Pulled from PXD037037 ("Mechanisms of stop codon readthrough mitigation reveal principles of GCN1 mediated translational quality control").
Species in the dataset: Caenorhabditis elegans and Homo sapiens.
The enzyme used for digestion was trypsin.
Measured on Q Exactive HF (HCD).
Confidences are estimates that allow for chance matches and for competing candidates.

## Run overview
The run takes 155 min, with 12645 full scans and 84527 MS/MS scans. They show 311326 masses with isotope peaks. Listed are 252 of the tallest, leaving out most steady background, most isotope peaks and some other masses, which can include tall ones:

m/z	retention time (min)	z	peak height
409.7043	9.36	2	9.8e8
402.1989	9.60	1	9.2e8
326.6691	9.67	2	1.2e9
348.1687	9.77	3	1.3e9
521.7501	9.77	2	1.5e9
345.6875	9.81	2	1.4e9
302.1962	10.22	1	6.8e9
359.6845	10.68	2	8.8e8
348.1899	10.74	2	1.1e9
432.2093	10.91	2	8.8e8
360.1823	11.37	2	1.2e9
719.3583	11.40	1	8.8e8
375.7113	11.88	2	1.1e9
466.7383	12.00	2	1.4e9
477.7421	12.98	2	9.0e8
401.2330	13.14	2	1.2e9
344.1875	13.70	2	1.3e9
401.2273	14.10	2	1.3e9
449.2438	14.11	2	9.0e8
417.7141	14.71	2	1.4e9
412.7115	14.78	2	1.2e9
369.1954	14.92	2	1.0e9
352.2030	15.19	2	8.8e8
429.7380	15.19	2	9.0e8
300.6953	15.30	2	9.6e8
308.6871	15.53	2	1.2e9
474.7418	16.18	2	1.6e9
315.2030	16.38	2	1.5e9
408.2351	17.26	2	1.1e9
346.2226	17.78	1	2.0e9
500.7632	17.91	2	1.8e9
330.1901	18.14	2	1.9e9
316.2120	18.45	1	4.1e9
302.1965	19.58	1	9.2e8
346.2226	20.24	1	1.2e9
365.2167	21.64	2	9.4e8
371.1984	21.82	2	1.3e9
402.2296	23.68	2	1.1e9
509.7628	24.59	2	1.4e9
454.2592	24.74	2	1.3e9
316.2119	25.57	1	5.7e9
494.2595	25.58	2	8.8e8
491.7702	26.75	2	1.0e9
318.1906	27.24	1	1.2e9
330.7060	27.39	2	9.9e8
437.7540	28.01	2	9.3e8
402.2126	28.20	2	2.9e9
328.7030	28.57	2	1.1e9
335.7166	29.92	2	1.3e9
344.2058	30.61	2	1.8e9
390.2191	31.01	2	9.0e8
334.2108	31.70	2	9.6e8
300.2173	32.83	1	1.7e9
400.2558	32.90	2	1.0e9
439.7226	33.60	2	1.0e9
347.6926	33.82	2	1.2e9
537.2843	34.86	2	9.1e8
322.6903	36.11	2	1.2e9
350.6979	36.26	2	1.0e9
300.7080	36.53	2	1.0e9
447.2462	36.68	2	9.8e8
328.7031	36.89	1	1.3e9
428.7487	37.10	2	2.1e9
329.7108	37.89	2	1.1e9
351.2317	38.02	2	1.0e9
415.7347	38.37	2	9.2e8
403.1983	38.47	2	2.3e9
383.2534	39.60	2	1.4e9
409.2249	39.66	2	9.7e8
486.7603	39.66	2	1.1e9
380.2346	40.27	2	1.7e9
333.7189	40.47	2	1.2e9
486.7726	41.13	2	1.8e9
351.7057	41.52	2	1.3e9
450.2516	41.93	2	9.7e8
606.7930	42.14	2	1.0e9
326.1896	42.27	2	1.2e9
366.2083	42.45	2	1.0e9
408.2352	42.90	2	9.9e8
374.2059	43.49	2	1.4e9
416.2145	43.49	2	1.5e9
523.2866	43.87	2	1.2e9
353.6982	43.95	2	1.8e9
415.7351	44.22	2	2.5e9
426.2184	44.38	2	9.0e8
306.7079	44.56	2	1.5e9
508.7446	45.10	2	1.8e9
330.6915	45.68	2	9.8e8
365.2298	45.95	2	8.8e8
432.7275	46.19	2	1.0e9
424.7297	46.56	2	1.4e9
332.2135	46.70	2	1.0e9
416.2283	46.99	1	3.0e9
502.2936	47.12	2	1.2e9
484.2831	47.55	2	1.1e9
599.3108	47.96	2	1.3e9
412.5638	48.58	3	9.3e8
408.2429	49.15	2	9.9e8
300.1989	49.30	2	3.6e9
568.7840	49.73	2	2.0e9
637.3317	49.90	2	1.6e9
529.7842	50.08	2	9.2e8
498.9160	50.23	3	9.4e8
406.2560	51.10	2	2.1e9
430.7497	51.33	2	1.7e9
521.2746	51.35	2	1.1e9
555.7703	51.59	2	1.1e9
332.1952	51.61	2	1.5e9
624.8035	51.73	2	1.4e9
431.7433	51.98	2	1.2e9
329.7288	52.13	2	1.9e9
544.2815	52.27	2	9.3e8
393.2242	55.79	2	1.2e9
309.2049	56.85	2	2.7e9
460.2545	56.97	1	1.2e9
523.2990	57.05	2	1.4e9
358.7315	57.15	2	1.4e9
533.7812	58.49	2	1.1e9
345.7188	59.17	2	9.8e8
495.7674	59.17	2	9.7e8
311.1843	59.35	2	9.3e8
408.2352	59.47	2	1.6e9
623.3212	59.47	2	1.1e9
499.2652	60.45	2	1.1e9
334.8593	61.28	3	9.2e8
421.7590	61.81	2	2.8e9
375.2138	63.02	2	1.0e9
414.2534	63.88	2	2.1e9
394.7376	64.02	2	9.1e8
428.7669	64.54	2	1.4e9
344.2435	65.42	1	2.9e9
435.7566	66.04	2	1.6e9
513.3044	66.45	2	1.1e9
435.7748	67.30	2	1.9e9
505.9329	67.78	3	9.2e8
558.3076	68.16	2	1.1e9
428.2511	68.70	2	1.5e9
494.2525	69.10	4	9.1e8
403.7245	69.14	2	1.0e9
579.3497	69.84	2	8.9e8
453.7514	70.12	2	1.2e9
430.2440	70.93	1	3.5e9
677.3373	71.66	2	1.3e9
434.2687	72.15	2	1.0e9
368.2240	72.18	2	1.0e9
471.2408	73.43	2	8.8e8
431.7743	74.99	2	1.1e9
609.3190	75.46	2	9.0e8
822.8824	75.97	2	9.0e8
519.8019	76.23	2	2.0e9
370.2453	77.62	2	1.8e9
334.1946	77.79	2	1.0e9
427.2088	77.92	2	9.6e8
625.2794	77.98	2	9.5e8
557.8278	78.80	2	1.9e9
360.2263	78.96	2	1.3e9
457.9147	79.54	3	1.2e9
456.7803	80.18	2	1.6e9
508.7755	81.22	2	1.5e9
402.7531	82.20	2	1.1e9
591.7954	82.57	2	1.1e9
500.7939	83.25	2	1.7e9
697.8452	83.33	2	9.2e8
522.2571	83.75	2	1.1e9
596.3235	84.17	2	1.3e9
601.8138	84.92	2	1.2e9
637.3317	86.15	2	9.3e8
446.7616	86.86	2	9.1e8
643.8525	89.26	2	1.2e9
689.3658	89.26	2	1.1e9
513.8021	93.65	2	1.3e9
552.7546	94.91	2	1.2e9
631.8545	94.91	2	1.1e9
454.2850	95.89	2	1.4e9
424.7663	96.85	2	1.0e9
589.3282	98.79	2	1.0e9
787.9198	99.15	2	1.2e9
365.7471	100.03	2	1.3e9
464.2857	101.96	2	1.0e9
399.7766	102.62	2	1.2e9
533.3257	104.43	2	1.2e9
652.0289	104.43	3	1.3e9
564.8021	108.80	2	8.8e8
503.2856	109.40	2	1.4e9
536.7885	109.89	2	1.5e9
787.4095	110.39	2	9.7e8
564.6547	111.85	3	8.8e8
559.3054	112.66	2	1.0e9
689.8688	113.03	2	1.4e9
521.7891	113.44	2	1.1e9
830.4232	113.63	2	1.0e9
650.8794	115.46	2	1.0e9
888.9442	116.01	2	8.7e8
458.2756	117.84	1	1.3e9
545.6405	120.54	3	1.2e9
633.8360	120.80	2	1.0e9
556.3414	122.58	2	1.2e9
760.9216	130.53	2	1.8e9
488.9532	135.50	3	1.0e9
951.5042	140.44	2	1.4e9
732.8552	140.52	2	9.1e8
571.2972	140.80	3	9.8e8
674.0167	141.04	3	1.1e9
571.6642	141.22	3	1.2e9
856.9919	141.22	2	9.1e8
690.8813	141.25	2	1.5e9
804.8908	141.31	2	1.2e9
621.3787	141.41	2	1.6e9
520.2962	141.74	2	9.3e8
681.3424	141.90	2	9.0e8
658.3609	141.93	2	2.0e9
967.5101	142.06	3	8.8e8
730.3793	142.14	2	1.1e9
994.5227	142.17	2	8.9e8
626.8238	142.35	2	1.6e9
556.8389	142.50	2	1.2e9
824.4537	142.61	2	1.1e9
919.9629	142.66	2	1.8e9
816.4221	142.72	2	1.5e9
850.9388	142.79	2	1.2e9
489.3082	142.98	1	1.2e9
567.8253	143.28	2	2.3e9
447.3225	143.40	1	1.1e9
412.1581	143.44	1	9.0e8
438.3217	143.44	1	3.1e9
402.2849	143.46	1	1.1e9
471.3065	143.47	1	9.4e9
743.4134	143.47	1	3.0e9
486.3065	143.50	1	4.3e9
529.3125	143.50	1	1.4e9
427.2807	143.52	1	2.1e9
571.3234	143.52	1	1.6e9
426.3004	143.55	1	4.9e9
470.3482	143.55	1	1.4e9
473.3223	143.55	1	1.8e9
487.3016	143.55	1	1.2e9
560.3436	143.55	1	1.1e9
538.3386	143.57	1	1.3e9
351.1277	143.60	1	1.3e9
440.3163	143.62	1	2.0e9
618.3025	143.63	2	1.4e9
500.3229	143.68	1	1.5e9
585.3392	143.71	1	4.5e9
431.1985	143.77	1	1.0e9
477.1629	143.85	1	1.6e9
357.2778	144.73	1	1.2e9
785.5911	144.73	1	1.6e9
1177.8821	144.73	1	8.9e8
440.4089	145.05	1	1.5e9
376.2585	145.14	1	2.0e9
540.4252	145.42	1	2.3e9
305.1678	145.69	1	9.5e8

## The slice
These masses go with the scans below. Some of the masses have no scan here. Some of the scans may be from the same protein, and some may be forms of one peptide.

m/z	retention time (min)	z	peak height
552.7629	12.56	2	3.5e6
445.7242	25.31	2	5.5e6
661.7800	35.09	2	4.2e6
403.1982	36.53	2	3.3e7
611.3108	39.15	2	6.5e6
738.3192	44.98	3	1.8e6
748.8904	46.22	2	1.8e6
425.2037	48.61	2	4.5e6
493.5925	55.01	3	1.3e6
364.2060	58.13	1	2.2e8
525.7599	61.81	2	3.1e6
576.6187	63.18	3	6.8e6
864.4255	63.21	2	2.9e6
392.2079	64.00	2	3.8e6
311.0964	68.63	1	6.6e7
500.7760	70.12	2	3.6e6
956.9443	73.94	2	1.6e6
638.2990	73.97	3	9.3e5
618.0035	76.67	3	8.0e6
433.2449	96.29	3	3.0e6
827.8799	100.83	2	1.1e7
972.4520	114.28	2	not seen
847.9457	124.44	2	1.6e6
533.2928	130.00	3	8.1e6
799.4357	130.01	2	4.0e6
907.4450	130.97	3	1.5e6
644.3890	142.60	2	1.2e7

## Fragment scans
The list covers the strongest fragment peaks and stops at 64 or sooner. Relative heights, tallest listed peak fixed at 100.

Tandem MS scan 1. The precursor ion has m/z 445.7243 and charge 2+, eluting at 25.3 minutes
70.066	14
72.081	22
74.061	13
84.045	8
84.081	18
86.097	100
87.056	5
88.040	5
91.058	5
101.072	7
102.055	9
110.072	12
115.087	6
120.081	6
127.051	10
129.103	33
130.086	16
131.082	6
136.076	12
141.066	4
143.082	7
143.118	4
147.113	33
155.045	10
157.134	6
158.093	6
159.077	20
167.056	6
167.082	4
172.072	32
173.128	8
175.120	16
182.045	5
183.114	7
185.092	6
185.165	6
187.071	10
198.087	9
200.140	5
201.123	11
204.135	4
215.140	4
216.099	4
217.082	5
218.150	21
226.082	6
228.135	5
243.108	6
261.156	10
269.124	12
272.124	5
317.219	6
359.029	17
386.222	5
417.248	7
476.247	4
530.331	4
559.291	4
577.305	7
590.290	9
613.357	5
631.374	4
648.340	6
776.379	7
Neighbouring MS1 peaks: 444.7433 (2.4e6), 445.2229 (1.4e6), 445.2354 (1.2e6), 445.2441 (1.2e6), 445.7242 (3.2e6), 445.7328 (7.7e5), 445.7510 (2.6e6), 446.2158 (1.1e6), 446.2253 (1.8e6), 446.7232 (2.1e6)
Best match: GNAAEMVAK [very strong, 99%]
Source protein: Sec1 family domain-containing protein 1 (sly-1, Q20364)
Identified fragments:
72.081: V immonium
84.045: E-H2O immonium
84.081: K-NH3 immonium
87.056: N immonium
102.055: E immonium
129.103: y1-H2O+
130.086: y1-NH3+
147.113: y1+
155.045: b2-NH3+
172.072: b2+
200.140: y2-H2O+
201.123: y2-NH3+
218.150: y2+
226.082: b3-NH3+
243.108: b3+
272.124: internal AAE
317.219: y3+
559.291: y5-H2O+
577.305: y5+
648.340: y6+

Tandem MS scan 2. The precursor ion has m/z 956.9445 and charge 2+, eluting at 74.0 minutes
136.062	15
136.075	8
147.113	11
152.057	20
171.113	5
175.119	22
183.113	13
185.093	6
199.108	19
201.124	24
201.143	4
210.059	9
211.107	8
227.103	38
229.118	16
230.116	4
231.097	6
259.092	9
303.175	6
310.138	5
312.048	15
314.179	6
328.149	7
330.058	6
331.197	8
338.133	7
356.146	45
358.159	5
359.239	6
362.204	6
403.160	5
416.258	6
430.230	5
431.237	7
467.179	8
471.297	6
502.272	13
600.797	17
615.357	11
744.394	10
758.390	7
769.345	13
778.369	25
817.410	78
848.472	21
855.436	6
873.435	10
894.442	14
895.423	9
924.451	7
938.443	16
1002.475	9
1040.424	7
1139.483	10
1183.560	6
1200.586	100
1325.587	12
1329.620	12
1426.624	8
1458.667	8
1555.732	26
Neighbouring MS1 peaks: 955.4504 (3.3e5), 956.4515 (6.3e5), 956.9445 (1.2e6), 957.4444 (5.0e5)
Best match: EVEPEEPTEEELAQQR [very strong, 99%]
Source protein: Uncharacterized protein F54F2.9 (F54F2.9, P34454)
Identified fragments:
171.113: internal PT-CO
175.119: y1+
199.108: internal PT
201.124: a2+
211.107: b2-H2O+
227.103: internal EP
229.118: b2+
231.097: internal TE
259.092: internal EE
303.175: y2+
310.138: internal EPT-H2O
328.149: internal EPT
338.133: internal EPE-H2O
356.146: internal EPE
358.159: b3+
431.237: y3+
502.272: y4+
600.797: y10++
615.357: y5+
744.394: y6+
769.345: y13-H2O++
778.369: y13++
855.436: y7-H2O+
873.435: y7+
1002.475: y8+
1040.424: b9+
1183.560: y10-NH3+
1200.586: y10+
1329.620: y11+
1458.667: y12+
1555.732: y13+

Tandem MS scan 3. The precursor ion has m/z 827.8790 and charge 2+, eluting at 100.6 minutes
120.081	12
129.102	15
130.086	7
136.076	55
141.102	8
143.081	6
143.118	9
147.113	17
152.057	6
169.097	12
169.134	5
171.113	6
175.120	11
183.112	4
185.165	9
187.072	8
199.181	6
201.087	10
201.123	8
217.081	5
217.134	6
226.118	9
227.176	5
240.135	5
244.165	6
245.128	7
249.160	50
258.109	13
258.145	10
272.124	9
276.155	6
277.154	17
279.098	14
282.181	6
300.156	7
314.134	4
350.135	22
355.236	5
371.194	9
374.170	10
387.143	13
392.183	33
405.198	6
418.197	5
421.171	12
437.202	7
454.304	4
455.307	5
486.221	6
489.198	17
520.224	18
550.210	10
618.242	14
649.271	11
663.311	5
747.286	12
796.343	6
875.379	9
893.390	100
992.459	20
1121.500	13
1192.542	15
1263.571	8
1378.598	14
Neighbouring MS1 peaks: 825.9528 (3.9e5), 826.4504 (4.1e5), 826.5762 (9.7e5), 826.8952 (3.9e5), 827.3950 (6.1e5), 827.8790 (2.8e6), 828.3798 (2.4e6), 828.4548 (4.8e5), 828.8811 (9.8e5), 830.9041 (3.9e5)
Best match: IYDAAEVPFEDEEK [very strong, 99%]
Source protein: Phospholipid/glycerol acyltransferase domain-containing protein (acl-14, A0A486WXW2)
Identified fragments:
120.081: F immonium
129.102: y1-H2O+
130.086: y1-NH3+
136.076: Y immonium
143.081: internal AA
147.113: y1+
187.072: internal DA
201.087: internal AE
217.134: internal PF-CO
245.128: internal PF
249.160: a2+
258.109: internal DAA
258.145: y2-H2O+
272.124: internal AAE
276.155: y2+
277.154: b2+
279.098: internal YD
300.156: internal AEV
350.135: internal YDA
371.194: internal AAEV
374.170: b3-H2O+
392.183: b3+
405.198: y3+
421.171: internal YDAA
489.198: internal PFED
520.224: y4+
618.242: internal PFEDE
649.271: y5+
747.286: internal PFEDEE
796.343: y6+
875.379: y7-H2O+
893.390: y7+
992.459: y8+
1121.500: y9+
1192.542: y10+
1263.571: y11+
1378.598: y12+

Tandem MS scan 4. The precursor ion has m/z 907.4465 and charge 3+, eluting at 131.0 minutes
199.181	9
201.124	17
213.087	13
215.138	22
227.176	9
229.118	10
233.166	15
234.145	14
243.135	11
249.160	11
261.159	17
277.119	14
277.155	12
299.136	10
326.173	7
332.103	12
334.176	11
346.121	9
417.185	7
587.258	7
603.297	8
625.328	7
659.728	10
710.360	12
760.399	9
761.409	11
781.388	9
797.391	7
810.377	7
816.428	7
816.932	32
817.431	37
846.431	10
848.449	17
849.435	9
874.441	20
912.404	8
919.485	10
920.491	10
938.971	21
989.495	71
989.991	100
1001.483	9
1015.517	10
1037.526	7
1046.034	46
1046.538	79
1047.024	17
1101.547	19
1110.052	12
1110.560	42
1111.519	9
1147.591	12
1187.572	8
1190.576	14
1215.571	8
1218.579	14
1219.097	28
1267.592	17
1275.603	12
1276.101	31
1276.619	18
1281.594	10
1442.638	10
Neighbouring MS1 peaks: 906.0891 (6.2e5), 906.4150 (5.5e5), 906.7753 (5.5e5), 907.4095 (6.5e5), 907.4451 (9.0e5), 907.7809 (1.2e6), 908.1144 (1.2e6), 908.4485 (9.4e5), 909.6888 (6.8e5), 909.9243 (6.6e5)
Best match: AVNGC(cam)QLTEDLTTLSVGDRTEVGER [strong, 90%]
Source protein: Multidrug resistance-associated protein 5 (mrp-5, G5EE72)
Identified fragments:
332.103: internal NGC(cam)
346.121: internal TED
760.399: y14++
816.932: y15++
817.431: y15++ M+1
846.431: y7+
874.441: y16++
938.971: y17++
989.495: y18++
989.991: y18++ M+1
1001.483: y9-NH3+
1037.526: y19-NH3++
1046.034: y19++
1046.538: y19++ M+1
1101.547: y20-NH3++
1110.052: y20++
1187.572: y11-NH3+
1218.579: y22++
1275.603: y23++
1276.101: y23++ M+1

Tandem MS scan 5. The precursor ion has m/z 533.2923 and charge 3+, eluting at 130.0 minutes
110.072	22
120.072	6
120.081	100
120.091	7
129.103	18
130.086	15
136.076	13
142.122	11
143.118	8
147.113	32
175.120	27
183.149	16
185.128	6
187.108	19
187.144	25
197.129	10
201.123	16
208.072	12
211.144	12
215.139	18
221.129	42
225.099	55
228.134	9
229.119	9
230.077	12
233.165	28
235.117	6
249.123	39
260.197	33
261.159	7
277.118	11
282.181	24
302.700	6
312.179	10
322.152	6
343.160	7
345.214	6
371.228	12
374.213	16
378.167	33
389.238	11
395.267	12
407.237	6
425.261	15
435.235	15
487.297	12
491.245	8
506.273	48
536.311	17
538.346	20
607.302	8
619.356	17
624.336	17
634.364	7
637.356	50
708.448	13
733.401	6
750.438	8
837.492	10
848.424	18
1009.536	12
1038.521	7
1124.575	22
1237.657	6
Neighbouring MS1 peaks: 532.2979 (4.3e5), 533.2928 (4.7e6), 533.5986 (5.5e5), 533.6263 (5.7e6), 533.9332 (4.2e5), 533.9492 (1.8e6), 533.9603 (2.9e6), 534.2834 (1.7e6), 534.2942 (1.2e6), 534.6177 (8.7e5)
Best match: SHPLALNDITFEIK [very strong, 99%]
Source protein: Multidrug resistance-associated protein 5 (mrp-5, G5EE72)
Identified fragments:
110.072: H immonium
120.081: F immonium
129.103: y1-H2O+
130.086: y1-NH3+
147.113: y1+
183.149: internal PL-CO
185.128: internal LA
187.144: internal IT-CO
197.129: internal IT-H2O
201.123: internal DI-CO
211.144: internal PL
215.139: internal IT
221.129: internal TF-CO
225.099: b2+
228.134: internal LN
229.119: internal DI
230.077: internal ND
235.117: internal HP
249.123: internal TF
260.197: y2+
277.118: internal FE
282.181: internal PLA
322.152: b3+
343.160: internal LND
371.228: y3-H2O+
378.167: internal TFE
389.238: y3+
395.267: internal PLAL
435.235: b4+
506.273: b5+
536.311: y4+
619.356: b6+
624.336: internal PLALND
637.356: y5+
733.401: b7+
750.438: y6+
848.424: b8+

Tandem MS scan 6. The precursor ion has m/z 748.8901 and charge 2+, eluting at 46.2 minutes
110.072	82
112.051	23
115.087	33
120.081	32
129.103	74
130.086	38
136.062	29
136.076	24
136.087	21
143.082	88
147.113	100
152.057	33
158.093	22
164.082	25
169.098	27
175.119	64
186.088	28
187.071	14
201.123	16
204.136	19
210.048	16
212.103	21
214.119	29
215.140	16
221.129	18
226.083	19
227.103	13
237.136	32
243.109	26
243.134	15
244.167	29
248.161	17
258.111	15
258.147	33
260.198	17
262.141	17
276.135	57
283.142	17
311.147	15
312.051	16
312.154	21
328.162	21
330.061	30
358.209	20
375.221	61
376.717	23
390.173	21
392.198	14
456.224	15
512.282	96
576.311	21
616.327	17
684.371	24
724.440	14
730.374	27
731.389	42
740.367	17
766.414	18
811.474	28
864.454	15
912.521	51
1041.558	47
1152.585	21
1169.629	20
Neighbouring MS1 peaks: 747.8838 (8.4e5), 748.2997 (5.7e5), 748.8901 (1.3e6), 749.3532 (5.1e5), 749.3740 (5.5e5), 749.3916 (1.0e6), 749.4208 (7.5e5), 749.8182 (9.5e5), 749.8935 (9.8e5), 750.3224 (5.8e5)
Best match: AAANQETSLVHVEK [very strong, 99%]
Source protein: Evolutionarily conserved signaling intermediate in Toll pathway, mitochondrial (CELE_Y17G9B.5, Q9N580)
Identified fragments:
110.072: H immonium
115.087: a2+
129.103: y1-H2O+
130.086: y1-NH3+
143.082: b2+
147.113: y1+
158.093: internal AN-CO
186.088: internal AN
201.123: internal SL
214.119: b3+
237.136: internal VH
243.109: internal NQ
258.111: internal QE
258.147: y2-H2O+
328.162: b4+
375.221: y3+
456.224: b5+
512.282: y4+
576.311: y10-H2O++
724.440: y6+
740.367: parent-NH3++
811.474: y7+
912.521: y8+
1041.558: y9+
1152.585: y10-NH3+
1169.629: y10+

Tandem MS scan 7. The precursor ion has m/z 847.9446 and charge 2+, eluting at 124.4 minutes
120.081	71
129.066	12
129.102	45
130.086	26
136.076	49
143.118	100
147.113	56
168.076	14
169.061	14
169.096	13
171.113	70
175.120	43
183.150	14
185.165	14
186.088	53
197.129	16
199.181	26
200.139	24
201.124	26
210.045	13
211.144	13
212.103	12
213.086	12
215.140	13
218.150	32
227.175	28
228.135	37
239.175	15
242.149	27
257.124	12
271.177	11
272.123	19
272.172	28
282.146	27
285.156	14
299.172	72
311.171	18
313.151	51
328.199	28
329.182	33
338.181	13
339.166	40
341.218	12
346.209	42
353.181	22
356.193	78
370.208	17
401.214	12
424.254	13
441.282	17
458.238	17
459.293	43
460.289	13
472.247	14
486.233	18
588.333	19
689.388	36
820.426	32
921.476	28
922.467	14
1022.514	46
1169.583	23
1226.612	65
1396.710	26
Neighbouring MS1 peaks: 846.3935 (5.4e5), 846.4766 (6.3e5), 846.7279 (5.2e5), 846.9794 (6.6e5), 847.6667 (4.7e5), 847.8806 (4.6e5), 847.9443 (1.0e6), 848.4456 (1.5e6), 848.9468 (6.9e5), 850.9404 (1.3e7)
Best match: AVQGLGFTTMTEIQAK [very strong, 99%]
Source protein: ATP-dependent RNA helicase (B0511.6, O61815)
Identified fragments:
120.081: F immonium
129.102: y1-H2O+
130.086: y1-NH3+
143.118: a2+
147.113: y1+
171.113: b2+
186.088: internal QG
200.139: y2-H2O+
201.124: y2-NH3+
218.150: y2+
228.135: internal VQ
242.149: internal IQ
271.177: a3+
282.146: b3-NH3+
285.156: internal VQG
299.172: b3+
328.199: y3-H2O+
329.182: y3-NH3+
338.181: b4-H2O+
339.166: b4-NH3+
346.209: y3+
356.193: b4+
441.282: y4-H2O+
459.293: y4+
588.333: y5+
689.388: y6+
820.426: y7+
921.476: y8+
1022.514: y9+
1169.583: y10+
1226.612: y11+
1396.710: y13+

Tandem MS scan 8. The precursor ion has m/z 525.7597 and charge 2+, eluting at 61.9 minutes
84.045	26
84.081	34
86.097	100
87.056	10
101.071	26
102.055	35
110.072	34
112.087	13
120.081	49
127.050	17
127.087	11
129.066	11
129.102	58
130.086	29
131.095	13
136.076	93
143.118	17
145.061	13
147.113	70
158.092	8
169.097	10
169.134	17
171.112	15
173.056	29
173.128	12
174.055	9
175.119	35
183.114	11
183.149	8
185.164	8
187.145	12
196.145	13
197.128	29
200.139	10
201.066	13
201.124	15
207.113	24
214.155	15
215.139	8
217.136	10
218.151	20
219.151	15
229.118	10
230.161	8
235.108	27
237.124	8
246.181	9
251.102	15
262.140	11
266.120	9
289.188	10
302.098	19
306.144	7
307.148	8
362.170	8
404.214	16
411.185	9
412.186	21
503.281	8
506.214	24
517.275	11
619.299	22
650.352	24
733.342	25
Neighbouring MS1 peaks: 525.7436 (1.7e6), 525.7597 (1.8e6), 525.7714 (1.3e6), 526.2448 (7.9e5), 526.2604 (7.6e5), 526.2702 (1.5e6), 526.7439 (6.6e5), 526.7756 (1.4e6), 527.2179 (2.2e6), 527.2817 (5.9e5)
Best match: GDEVFVDAAK [very strong, 99%]
Source protein: Evolutionarily conserved signaling intermediate in Toll pathway, mitochondrial (CELE_Y17G9B.5, Q9N580)
Identified fragments:
84.045: E-H2O immonium
84.081: K-NH3 immonium
102.055: E immonium
120.081: F immonium
129.102: y1-H2O+
130.086: y1-NH3+
145.061: a2+
147.113: y1+
173.056: b2+
200.139: y2-H2O+
201.124: y2-NH3+
218.151: y2+
289.188: y3+
302.098: b3+
362.170: internal FVD
404.214: y4+
503.281: y5+
650.352: y6+

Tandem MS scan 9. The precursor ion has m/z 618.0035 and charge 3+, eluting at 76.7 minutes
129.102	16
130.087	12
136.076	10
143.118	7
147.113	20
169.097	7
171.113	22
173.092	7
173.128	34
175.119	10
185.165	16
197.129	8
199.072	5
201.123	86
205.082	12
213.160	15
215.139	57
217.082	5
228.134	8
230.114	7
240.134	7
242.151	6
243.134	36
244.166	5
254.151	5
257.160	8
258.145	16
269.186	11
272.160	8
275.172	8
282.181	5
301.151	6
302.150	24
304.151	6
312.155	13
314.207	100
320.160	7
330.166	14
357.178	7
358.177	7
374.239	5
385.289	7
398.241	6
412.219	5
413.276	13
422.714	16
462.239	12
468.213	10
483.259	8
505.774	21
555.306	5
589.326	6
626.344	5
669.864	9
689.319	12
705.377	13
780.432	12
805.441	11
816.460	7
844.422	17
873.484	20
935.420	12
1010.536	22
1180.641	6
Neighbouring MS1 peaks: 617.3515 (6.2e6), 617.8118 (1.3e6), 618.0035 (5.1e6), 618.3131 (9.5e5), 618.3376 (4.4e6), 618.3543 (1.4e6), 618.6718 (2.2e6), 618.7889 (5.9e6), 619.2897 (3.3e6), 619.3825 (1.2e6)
Best match: LESLASAAVHGGAVSQVQK [very strong, 99%]
Source protein: Sec1 family domain-containing protein 1 (sly-1, Q20364)
Identified fragments:
129.102: y1-H2O+
130.087: y1-NH3+
147.113: y1+
215.139: a2+
228.134: internal GAV
230.114: internal ASA
242.151: internal AAV
243.134: b2+
254.151: internal SLA-H2O
257.160: y2-H2O+
258.145: y2-NH3+
272.160: internal SLA
275.172: y2+
301.151: internal ASAA
312.155: b3-H2O+
330.166: b3+
374.239: y3+
505.774: y10++
555.306: y11++
589.326: y5+
626.344: y13++
669.864: y14++
705.377: y15++
805.441: y17++
816.460: y8+
873.484: y9+
1010.536: y10+
1180.641: y12+

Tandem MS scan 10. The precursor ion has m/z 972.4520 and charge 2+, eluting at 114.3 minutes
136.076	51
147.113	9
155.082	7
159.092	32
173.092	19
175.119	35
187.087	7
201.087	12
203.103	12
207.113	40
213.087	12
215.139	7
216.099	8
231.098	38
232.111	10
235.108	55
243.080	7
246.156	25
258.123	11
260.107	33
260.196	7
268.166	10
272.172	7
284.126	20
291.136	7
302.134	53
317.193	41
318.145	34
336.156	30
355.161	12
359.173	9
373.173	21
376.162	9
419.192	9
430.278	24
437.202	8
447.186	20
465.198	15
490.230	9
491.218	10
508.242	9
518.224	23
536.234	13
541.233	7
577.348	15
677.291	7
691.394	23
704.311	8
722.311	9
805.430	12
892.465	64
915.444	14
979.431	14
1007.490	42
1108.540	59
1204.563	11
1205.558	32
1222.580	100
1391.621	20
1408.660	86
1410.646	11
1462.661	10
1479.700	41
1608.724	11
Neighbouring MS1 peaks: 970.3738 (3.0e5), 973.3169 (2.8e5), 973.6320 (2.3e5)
Best match: YATEAWNTDSNNFLAAR [very strong, 99%]
Source protein: TPR_REGION domain-containing protein (rmd-2, Q8MQB5)
Identified fragments:
136.076: Y immonium
155.082: internal AT-H2O
159.092: W immonium
173.092: internal AT
175.119: y1+
201.087: internal EA
203.103: internal TE-CO
207.113: a2+
213.087: internal TE-H2O
216.099: internal NT
231.098: internal TE
235.108: b2+
246.156: y2+
258.123: internal AW
284.126: internal ATE-H2O
302.134: internal ATE
317.193: y3+
318.145: b3-H2O+
336.156: b3+
373.173: internal ATEA
376.162: internal NNF
430.278: y4+
437.202: a4+
447.186: b4-H2O+
465.198: b4+
508.242: a5+
518.224: b5-H2O+
536.234: b5+
577.348: y5+
691.394: y6+
722.311: b6+
805.430: y7+
892.465: y8+
1007.490: y9+
1108.540: y10+
1204.563: y11-H2O+
1205.558: y11-NH3+
1222.580: y11+
1408.660: y12+
1462.661: y13-NH3+
1479.700: y13+

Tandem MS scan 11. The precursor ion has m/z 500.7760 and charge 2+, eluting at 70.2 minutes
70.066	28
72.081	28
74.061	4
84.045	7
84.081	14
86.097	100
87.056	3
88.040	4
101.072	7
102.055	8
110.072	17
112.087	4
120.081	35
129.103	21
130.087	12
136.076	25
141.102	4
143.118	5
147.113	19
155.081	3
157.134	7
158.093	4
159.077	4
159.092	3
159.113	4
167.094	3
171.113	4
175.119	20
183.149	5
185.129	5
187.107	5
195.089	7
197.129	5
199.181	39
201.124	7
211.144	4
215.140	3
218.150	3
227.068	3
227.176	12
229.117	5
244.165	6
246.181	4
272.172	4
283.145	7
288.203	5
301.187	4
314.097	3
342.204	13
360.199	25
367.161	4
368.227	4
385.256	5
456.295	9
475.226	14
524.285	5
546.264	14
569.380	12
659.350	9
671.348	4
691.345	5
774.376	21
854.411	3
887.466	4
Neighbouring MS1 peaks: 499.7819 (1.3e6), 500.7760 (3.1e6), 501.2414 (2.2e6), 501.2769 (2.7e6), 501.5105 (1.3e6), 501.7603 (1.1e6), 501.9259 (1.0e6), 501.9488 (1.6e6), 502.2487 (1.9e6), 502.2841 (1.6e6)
Best match: LLDLAN(deam)GQR [very strong, 99%]
Source protein: Phospholipid/glycerol acyltransferase domain-containing protein (acl-14, A0A486WXW2)
Identified fragments:
84.045: Q-NH3 immonium
86.097: L/I immonium
88.040: D immonium
101.072: Q immonium
112.087: R-NH3 immonium
157.134: internal LA-CO
158.093: y1-NH3+
175.119: y1+
185.129: internal LA
199.181: a2+
201.124: internal LD-CO
227.176: b2+
229.117: internal LD
342.204: b3+
360.199: y3+
475.226: y4+
546.264: y5+
659.350: y6+
774.376: y7+
887.466: y8+

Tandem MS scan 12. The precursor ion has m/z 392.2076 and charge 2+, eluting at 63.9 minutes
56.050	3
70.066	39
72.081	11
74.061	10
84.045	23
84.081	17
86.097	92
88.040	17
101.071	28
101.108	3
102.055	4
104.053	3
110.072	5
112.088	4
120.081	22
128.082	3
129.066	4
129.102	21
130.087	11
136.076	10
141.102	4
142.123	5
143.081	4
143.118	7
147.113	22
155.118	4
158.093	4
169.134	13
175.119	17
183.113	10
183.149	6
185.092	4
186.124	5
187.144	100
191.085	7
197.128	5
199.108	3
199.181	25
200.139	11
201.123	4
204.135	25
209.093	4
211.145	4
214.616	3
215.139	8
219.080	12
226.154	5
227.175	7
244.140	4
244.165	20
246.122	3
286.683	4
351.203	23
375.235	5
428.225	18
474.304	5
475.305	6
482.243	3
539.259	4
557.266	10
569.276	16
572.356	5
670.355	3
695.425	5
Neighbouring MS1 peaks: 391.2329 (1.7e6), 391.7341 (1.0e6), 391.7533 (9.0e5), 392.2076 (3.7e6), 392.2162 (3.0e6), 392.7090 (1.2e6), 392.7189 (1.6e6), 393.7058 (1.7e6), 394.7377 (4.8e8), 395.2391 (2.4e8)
Best match: TISMFGK [very strong, 99%]
Source protein: Sec1 family domain-containing protein 1 (sly-1, Q20364)
Identified fragments:
74.061: a1+
84.081: K-NH3 immonium
86.097: L/I immonium
101.108: K immonium
104.053: M immonium
120.081: F immonium
129.102: y1-H2O+
130.087: y1-NH3+
147.113: y1+
183.113: internal IS-H2O
186.124: y2-H2O+
187.144: a2+
191.085: internal SM-CO
197.128: b2-H2O+
201.123: internal IS
204.135: y2+
215.139: b2+
219.080: internal SM
351.203: y3+
482.243: y4+
569.276: y5+

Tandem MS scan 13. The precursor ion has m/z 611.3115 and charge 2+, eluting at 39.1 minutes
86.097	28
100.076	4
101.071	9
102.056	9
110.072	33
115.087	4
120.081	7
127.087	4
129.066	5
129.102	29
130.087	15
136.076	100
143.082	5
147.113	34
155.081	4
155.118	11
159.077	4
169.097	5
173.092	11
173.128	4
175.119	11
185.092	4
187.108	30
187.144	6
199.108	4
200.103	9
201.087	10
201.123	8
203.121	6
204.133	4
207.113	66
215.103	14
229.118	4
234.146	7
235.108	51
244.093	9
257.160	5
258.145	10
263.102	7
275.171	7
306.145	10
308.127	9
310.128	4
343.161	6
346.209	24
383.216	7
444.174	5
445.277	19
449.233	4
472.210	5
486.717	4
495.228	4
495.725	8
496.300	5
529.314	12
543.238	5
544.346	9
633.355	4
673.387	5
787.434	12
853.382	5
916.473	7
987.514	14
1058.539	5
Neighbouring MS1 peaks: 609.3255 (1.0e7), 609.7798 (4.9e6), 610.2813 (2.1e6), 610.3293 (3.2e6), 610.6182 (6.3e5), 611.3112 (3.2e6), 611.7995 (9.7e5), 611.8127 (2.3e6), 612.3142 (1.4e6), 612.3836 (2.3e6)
Best match: YAAENEVVAQK [very strong, 99%]
Source protein: Uncharacterized protein F54F2.9 (F54F2.9, P34454)
Identified fragments:
101.071: Q immonium
102.056: E immonium
115.087: internal AA-CO
129.102: y1-H2O+
130.087: y1-NH3+
136.076: Y immonium
143.082: internal AA
147.113: y1+
173.092: internal AE-CO
200.103: internal AQ
201.087: internal AE
201.123: internal EV-CO
207.113: a2+
229.118: internal EV
235.108: b2+
244.093: internal EN
257.160: y2-H2O+
258.145: y2-NH3+
275.171: y2+
306.145: b3+
343.161: internal NEV
346.209: y3+
444.174: internal AENE
445.277: y4+
544.346: y5+
673.387: y6+
787.434: y7+
916.473: y8+
987.514: y9+
1058.539: y10+

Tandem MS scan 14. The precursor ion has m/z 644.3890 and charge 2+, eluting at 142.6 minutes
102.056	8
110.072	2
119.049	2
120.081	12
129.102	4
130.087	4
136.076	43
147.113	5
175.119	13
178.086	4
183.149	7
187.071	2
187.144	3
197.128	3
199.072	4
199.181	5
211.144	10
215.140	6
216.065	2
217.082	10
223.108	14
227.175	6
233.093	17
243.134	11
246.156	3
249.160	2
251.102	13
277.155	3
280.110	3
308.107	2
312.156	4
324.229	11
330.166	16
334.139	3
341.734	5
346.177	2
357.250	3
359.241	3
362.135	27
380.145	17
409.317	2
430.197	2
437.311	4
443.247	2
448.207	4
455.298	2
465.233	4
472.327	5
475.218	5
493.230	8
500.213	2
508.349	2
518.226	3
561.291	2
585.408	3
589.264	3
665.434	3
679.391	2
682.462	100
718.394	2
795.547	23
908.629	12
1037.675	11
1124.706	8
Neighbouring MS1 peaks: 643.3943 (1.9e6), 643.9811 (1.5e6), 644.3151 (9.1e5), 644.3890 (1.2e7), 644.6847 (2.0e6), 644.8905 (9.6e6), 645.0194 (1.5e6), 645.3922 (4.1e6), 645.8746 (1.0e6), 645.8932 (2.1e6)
Best match: YSELLPIILAR [very strong, 99%]
Source protein: Uncharacterized protein F54F2.9 (F54F2.9, P34454)
Identified fragments:
102.056: E immonium
136.076: Y immonium
175.119: y1+
183.149: internal LP-CO
199.072: internal SE-H2O
199.181: internal LL-CO
211.144: internal LP
215.140: internal EL-CO
217.082: internal SE
223.108: a2+
227.175: internal LL
233.093: b2-H2O+
243.134: internal EL
246.156: y2+
251.102: b2+
312.156: internal SEL-H2O
324.229: internal LLP
330.166: internal SEL
341.734: y6++
359.241: y3+
362.135: b3-H2O+
380.145: b3+
437.311: internal LLPI
443.247: internal SELL
455.298: y4-NH3+
465.233: a4+
472.327: y4+
475.218: b4-H2O+
493.230: b4+
508.349: internal PIILA
585.408: y5+
665.434: y6-NH3+
682.462: y6+
795.547: y7+
908.629: y8+
1037.675: y9+
1124.706: y10+

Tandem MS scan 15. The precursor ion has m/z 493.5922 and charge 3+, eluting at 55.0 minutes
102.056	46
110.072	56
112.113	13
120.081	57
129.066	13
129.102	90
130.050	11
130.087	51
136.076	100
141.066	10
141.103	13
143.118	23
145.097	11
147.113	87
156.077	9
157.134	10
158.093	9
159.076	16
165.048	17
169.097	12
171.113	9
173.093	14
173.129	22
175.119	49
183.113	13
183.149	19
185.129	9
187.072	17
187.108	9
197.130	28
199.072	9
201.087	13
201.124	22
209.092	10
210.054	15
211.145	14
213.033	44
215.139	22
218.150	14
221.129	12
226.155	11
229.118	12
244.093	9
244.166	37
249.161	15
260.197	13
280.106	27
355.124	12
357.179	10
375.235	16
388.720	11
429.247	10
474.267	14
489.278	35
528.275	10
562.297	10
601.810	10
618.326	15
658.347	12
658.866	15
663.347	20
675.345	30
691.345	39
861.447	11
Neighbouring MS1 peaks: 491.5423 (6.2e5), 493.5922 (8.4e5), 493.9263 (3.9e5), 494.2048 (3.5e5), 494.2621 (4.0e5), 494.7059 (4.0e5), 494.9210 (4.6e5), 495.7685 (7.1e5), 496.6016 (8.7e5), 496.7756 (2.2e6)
Best match: YLREELGENTVR [very strong, 99%]
Source protein: D-lactate dehydrogenase (cytochrome) (CELE_F32D8.12, Q8I4K2)
Identified fragments:
102.056: E immonium
136.076: Y immonium
158.093: y1-NH3+
175.119: y1+
249.161: a2+
375.235: y3+
489.278: y4+
528.275: internal LREE
562.297: b4+
601.810: y10++
618.326: y5+
658.347: y11++
663.347: a5+
675.345: y6+
691.345: b5+
861.447: b7+

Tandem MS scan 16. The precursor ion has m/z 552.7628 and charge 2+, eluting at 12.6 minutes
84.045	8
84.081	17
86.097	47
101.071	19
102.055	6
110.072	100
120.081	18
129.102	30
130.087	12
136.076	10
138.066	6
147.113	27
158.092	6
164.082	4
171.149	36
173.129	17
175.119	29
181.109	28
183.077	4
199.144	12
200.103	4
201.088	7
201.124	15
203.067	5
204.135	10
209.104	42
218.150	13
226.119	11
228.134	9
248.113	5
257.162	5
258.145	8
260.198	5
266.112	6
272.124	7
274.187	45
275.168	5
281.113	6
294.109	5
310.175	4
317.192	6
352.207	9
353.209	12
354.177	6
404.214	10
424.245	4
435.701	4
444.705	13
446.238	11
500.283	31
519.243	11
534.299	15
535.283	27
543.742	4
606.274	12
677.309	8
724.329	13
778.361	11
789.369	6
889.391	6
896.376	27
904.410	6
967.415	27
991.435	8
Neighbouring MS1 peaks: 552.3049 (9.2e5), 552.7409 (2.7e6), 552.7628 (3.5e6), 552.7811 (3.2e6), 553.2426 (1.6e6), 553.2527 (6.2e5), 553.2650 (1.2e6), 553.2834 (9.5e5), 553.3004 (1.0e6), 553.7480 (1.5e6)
Best match: LSDSSDPQQK [very strong, 99%]
Source protein: Evolutionarily conserved signaling intermediate in Toll pathway, mitochondrial (CELE_Y17G9B.5, Q9N580)
Identified fragments:
84.045: Q-NH3 immonium
84.081: K-NH3 immonium
86.097: L/I immonium
101.071: Q immonium
129.102: y1-H2O+
130.087: y1-NH3+
147.113: y1+
173.129: a2+
201.124: b2+
257.162: y2-H2O+
258.145: y2-NH3+
275.168: y2+
500.283: y4+
789.369: y7+
904.410: y8+
991.435: y9+

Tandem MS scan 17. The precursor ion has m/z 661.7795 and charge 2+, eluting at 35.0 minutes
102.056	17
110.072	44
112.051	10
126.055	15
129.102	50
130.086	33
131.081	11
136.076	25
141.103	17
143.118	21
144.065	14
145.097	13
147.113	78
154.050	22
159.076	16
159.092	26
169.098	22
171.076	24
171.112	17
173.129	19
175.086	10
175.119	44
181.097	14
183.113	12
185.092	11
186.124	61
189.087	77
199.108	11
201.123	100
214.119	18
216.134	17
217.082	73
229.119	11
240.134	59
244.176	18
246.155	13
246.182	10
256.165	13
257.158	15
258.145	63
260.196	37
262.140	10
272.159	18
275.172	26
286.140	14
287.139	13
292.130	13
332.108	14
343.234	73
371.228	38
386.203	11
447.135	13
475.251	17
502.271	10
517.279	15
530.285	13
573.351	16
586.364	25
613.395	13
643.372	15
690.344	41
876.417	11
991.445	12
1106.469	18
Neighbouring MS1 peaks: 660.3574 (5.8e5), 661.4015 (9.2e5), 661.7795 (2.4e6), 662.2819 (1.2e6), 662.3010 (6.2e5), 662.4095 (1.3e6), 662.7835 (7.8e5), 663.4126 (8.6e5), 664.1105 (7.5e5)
Best match: SEDDWSQAEQK [very strong, 99%]
Source protein: Uncharacterized protein F54F2.9 (F54F2.9, P34454)
Identified fragments:
102.056: E immonium
129.102: y1-H2O+
130.086: y1-NH3+
147.113: y1+
159.092: W immonium
189.087: a2+
217.082: b2+
258.145: y2-NH3+
275.172: y2+
332.108: b3+
386.203: y3-H2O+
447.135: b4+
475.251: y4+
690.344: y6+
876.417: y7+
991.445: y8+
1106.469: y9+

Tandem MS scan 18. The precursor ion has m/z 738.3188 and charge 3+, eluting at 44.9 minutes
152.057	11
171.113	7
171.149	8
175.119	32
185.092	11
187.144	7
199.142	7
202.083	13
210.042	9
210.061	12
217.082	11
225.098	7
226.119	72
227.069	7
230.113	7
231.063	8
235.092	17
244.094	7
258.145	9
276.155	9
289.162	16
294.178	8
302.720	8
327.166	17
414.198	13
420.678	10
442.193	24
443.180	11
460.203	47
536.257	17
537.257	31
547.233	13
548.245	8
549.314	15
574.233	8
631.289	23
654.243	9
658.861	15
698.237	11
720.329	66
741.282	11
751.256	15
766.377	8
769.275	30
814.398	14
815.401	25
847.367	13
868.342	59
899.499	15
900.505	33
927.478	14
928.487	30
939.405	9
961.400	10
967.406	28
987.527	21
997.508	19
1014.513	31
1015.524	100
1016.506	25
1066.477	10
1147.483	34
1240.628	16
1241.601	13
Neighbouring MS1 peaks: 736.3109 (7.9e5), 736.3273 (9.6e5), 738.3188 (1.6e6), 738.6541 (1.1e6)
Best match: DDDQHSAVVVGENSEHSMEK [very strong, 99%]
Source protein: Multidrug resistance-associated protein 5 (mrp-5, G5EE72)
Identified fragments:
231.063: b2+
258.145: y2-H2O+
276.155: y2+
574.233: y10++
631.289: y5+
698.237: b6+
741.282: a7+
751.256: b7-H2O+
769.275: b7+
847.367: y7+
868.342: b8+
961.400: y8+
967.406: b9+
1066.477: b10+
1147.483: y10+

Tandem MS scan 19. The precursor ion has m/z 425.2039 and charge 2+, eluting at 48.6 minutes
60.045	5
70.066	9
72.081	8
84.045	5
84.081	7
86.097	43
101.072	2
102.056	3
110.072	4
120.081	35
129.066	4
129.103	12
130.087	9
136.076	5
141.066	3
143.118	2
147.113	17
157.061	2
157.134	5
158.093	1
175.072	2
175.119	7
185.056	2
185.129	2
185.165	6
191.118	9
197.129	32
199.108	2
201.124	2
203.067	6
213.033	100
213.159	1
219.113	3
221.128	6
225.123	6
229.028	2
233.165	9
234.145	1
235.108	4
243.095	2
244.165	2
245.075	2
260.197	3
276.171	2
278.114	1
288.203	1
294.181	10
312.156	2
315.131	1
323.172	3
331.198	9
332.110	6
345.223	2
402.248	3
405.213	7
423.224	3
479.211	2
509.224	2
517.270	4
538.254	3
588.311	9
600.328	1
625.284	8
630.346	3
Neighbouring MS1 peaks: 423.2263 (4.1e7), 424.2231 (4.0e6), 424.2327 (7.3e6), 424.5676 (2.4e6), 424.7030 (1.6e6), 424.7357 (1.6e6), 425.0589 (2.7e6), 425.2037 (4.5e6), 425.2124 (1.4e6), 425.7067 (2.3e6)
Best match: VPDDEFK [strong, 95%]
Source protein: Exonuclease mut-7 (mut-7, P34607)
Identified fragments:
70.066: P immonium
72.081: V immonium
84.045: E-H2O immonium
84.081: K-NH3 immonium
102.056: E immonium
120.081: F immonium
129.103: y1-H2O+
130.087: y1-NH3+
147.113: y1+
197.129: b2+
276.171: y2-H2O+
294.181: y2+
312.156: b3+
405.213: y3-H2O+
423.224: y3+
538.254: y4+

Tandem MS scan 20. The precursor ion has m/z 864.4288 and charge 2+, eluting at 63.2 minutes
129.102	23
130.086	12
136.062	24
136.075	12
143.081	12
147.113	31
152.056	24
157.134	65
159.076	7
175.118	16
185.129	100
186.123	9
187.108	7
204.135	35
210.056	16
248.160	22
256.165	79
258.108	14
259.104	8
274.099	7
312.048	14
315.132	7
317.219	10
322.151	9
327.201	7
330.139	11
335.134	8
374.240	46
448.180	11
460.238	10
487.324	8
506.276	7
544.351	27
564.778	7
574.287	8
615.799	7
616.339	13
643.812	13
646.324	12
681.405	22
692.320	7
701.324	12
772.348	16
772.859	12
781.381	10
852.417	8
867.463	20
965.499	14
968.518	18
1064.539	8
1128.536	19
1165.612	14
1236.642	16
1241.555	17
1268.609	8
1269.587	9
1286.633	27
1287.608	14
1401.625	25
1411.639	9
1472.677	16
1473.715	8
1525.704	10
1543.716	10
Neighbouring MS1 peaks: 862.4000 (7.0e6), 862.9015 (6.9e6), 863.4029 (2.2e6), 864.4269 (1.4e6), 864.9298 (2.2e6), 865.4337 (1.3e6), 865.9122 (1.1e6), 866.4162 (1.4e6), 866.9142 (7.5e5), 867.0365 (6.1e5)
Best match: ALAADGTC(cam)TGEHGIGLGK [very strong, 99%]
Source protein: D-lactate dehydrogenase (cytochrome) (CELE_F32D8.12, Q8I4K2)
Identified fragments:
129.102: y1-H2O+
130.086: y1-NH3+
143.081: internal AA
147.113: y1+
157.134: a2+
159.076: internal GT
185.129: b2+
186.123: y2-H2O+
187.108: y2-NH3+
204.135: y2+
256.165: b3+
258.108: internal AAD
315.132: internal AADG
317.219: y3+
327.201: b4+
374.240: y4+
487.324: y5+
544.351: y6+
564.778: y11++
643.812: y13++
681.405: y7+
692.320: y14-H2O++
701.324: y14++
867.463: y9+
968.518: y10+
1128.536: y11+
1268.609: y13-H2O+
1269.587: y13-NH3+
1286.633: y13+
1401.625: y14+
1411.639: b15+
1472.677: y15+
1525.704: y16-H2O+
1543.716: y16+

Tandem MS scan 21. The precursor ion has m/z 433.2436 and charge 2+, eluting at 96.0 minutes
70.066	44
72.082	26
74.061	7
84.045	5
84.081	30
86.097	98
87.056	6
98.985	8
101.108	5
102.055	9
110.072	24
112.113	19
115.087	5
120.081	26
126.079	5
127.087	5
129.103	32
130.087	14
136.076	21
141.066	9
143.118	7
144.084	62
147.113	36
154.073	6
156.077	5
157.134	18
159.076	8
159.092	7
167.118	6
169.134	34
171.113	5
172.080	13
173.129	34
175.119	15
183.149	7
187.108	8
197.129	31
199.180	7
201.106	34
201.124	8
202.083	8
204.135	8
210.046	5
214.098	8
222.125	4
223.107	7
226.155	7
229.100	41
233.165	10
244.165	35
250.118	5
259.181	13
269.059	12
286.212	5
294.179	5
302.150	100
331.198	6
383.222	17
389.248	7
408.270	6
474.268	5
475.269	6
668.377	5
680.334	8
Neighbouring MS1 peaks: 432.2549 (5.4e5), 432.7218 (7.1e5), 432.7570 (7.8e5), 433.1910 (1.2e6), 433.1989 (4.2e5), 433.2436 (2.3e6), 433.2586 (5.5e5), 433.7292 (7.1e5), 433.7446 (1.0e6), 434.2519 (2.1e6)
Best match: unknown

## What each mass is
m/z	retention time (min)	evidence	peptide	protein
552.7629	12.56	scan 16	LSDSSDPQQK	Evolutionarily conserved signaling intermediate in Toll pathway, mitochondrial (Q9N580)
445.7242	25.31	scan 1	GNAAEMVAK	sly-1
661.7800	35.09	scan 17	SEDDWSQAEQK	F54F2.9
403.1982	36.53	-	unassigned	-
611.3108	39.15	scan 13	YAAENEVVAQK	F54F2.9
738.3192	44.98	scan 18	DDDQHSAVVVGENSEHSMEK	mrp-5
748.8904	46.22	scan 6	AAANQETSLVHVEK	Evolutionarily conserved signaling intermediate in Toll pathway, mitochondrial (Q9N580)
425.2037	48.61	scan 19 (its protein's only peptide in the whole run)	VPDDEFK	mut-7 (rests on one peptide)
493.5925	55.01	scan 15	YLREELGENTVR	D-lactate dehydrogenase (cytochrome) (Q8I4K2)
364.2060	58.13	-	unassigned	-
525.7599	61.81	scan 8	GDEVFVDAAK	Evolutionarily conserved signaling intermediate in Toll pathway, mitochondrial (Q9N580)
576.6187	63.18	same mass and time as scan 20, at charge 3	ALAADGTC(cam)TGEHGIGLGK	D-lactate dehydrogenase (cytochrome) (Q8I4K2)
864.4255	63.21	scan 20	ALAADGTC(cam)TGEHGIGLGK	D-lactate dehydrogenase (cytochrome) (Q8I4K2)
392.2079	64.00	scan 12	TISMFGK	sly-1
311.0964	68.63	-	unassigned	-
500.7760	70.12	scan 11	LLDLAN(deam)GQR	acl-14
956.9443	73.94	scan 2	EVEPEEPTEEELAQQR	F54F2.9
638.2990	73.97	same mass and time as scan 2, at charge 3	EVEPEEPTEEELAQQR	F54F2.9
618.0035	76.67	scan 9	LESLASAAVHGGAVSQVQK	sly-1
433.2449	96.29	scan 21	unassigned	-
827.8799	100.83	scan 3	IYDAAEVPFEDEEK	acl-14
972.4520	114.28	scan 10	YATEAWNTDSNNFLAAR	rmd-2
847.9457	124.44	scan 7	AVQGLGFTTMTEIQAK	ATP-dependent RNA helicase (O61815)
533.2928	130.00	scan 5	SHPLALNDITFEIK	mrp-5
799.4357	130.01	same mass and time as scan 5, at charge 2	SHPLALNDITFEIK	mrp-5
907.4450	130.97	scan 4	AVNGC(cam)QLTEDLTTLSVGDRTEVGER	mrp-5
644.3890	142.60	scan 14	YSELLPIILAR	F54F2.9

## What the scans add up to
- Scans 1, 9 and 12: 3 peptides of Sec1 family domain-containing protein 1 (sly-1, Q20364). These scans cover residues 120-138, 209-217 and 507-513 of its 675 residues.
- Scans 2, 13, 14 and 17: 4 peptides of Uncharacterized protein F54F2.9 (F54F2.9, P34454). These scans cover residues 184-194, 215-230, 266-276 and 353-363 of its 414 residues.
- Scans 3 and 11: 2 peptides of Phospholipid/glycerol acyltransferase domain-containing protein (acl-14, A0A486WXW2). These scans cover residues 9-17 and 328-341 of its 417 residues.
- Scans 4, 5 and 18: 3 peptides of Multidrug resistance-associated protein 5 (mrp-5, G5EE72). These scans cover residues 581-605, 1129-1142 and 1352-1371 of its 1427 residues.
- Scans 6, 8 and 16: 3 peptides of Evolutionarily conserved signaling intermediate in Toll pathway, mitochondrial (CELE_Y17G9B.5, Q9N580). These scans cover residues 19-32, 206-215 and 235-244 of its 350 residues.
- Scans 15 and 20: 2 peptides of D-lactate dehydrogenase (cytochrome) (CELE_F32D8.12, Q8I4K2). These scans cover residues 419-436 and 439-450 of its 474 residues.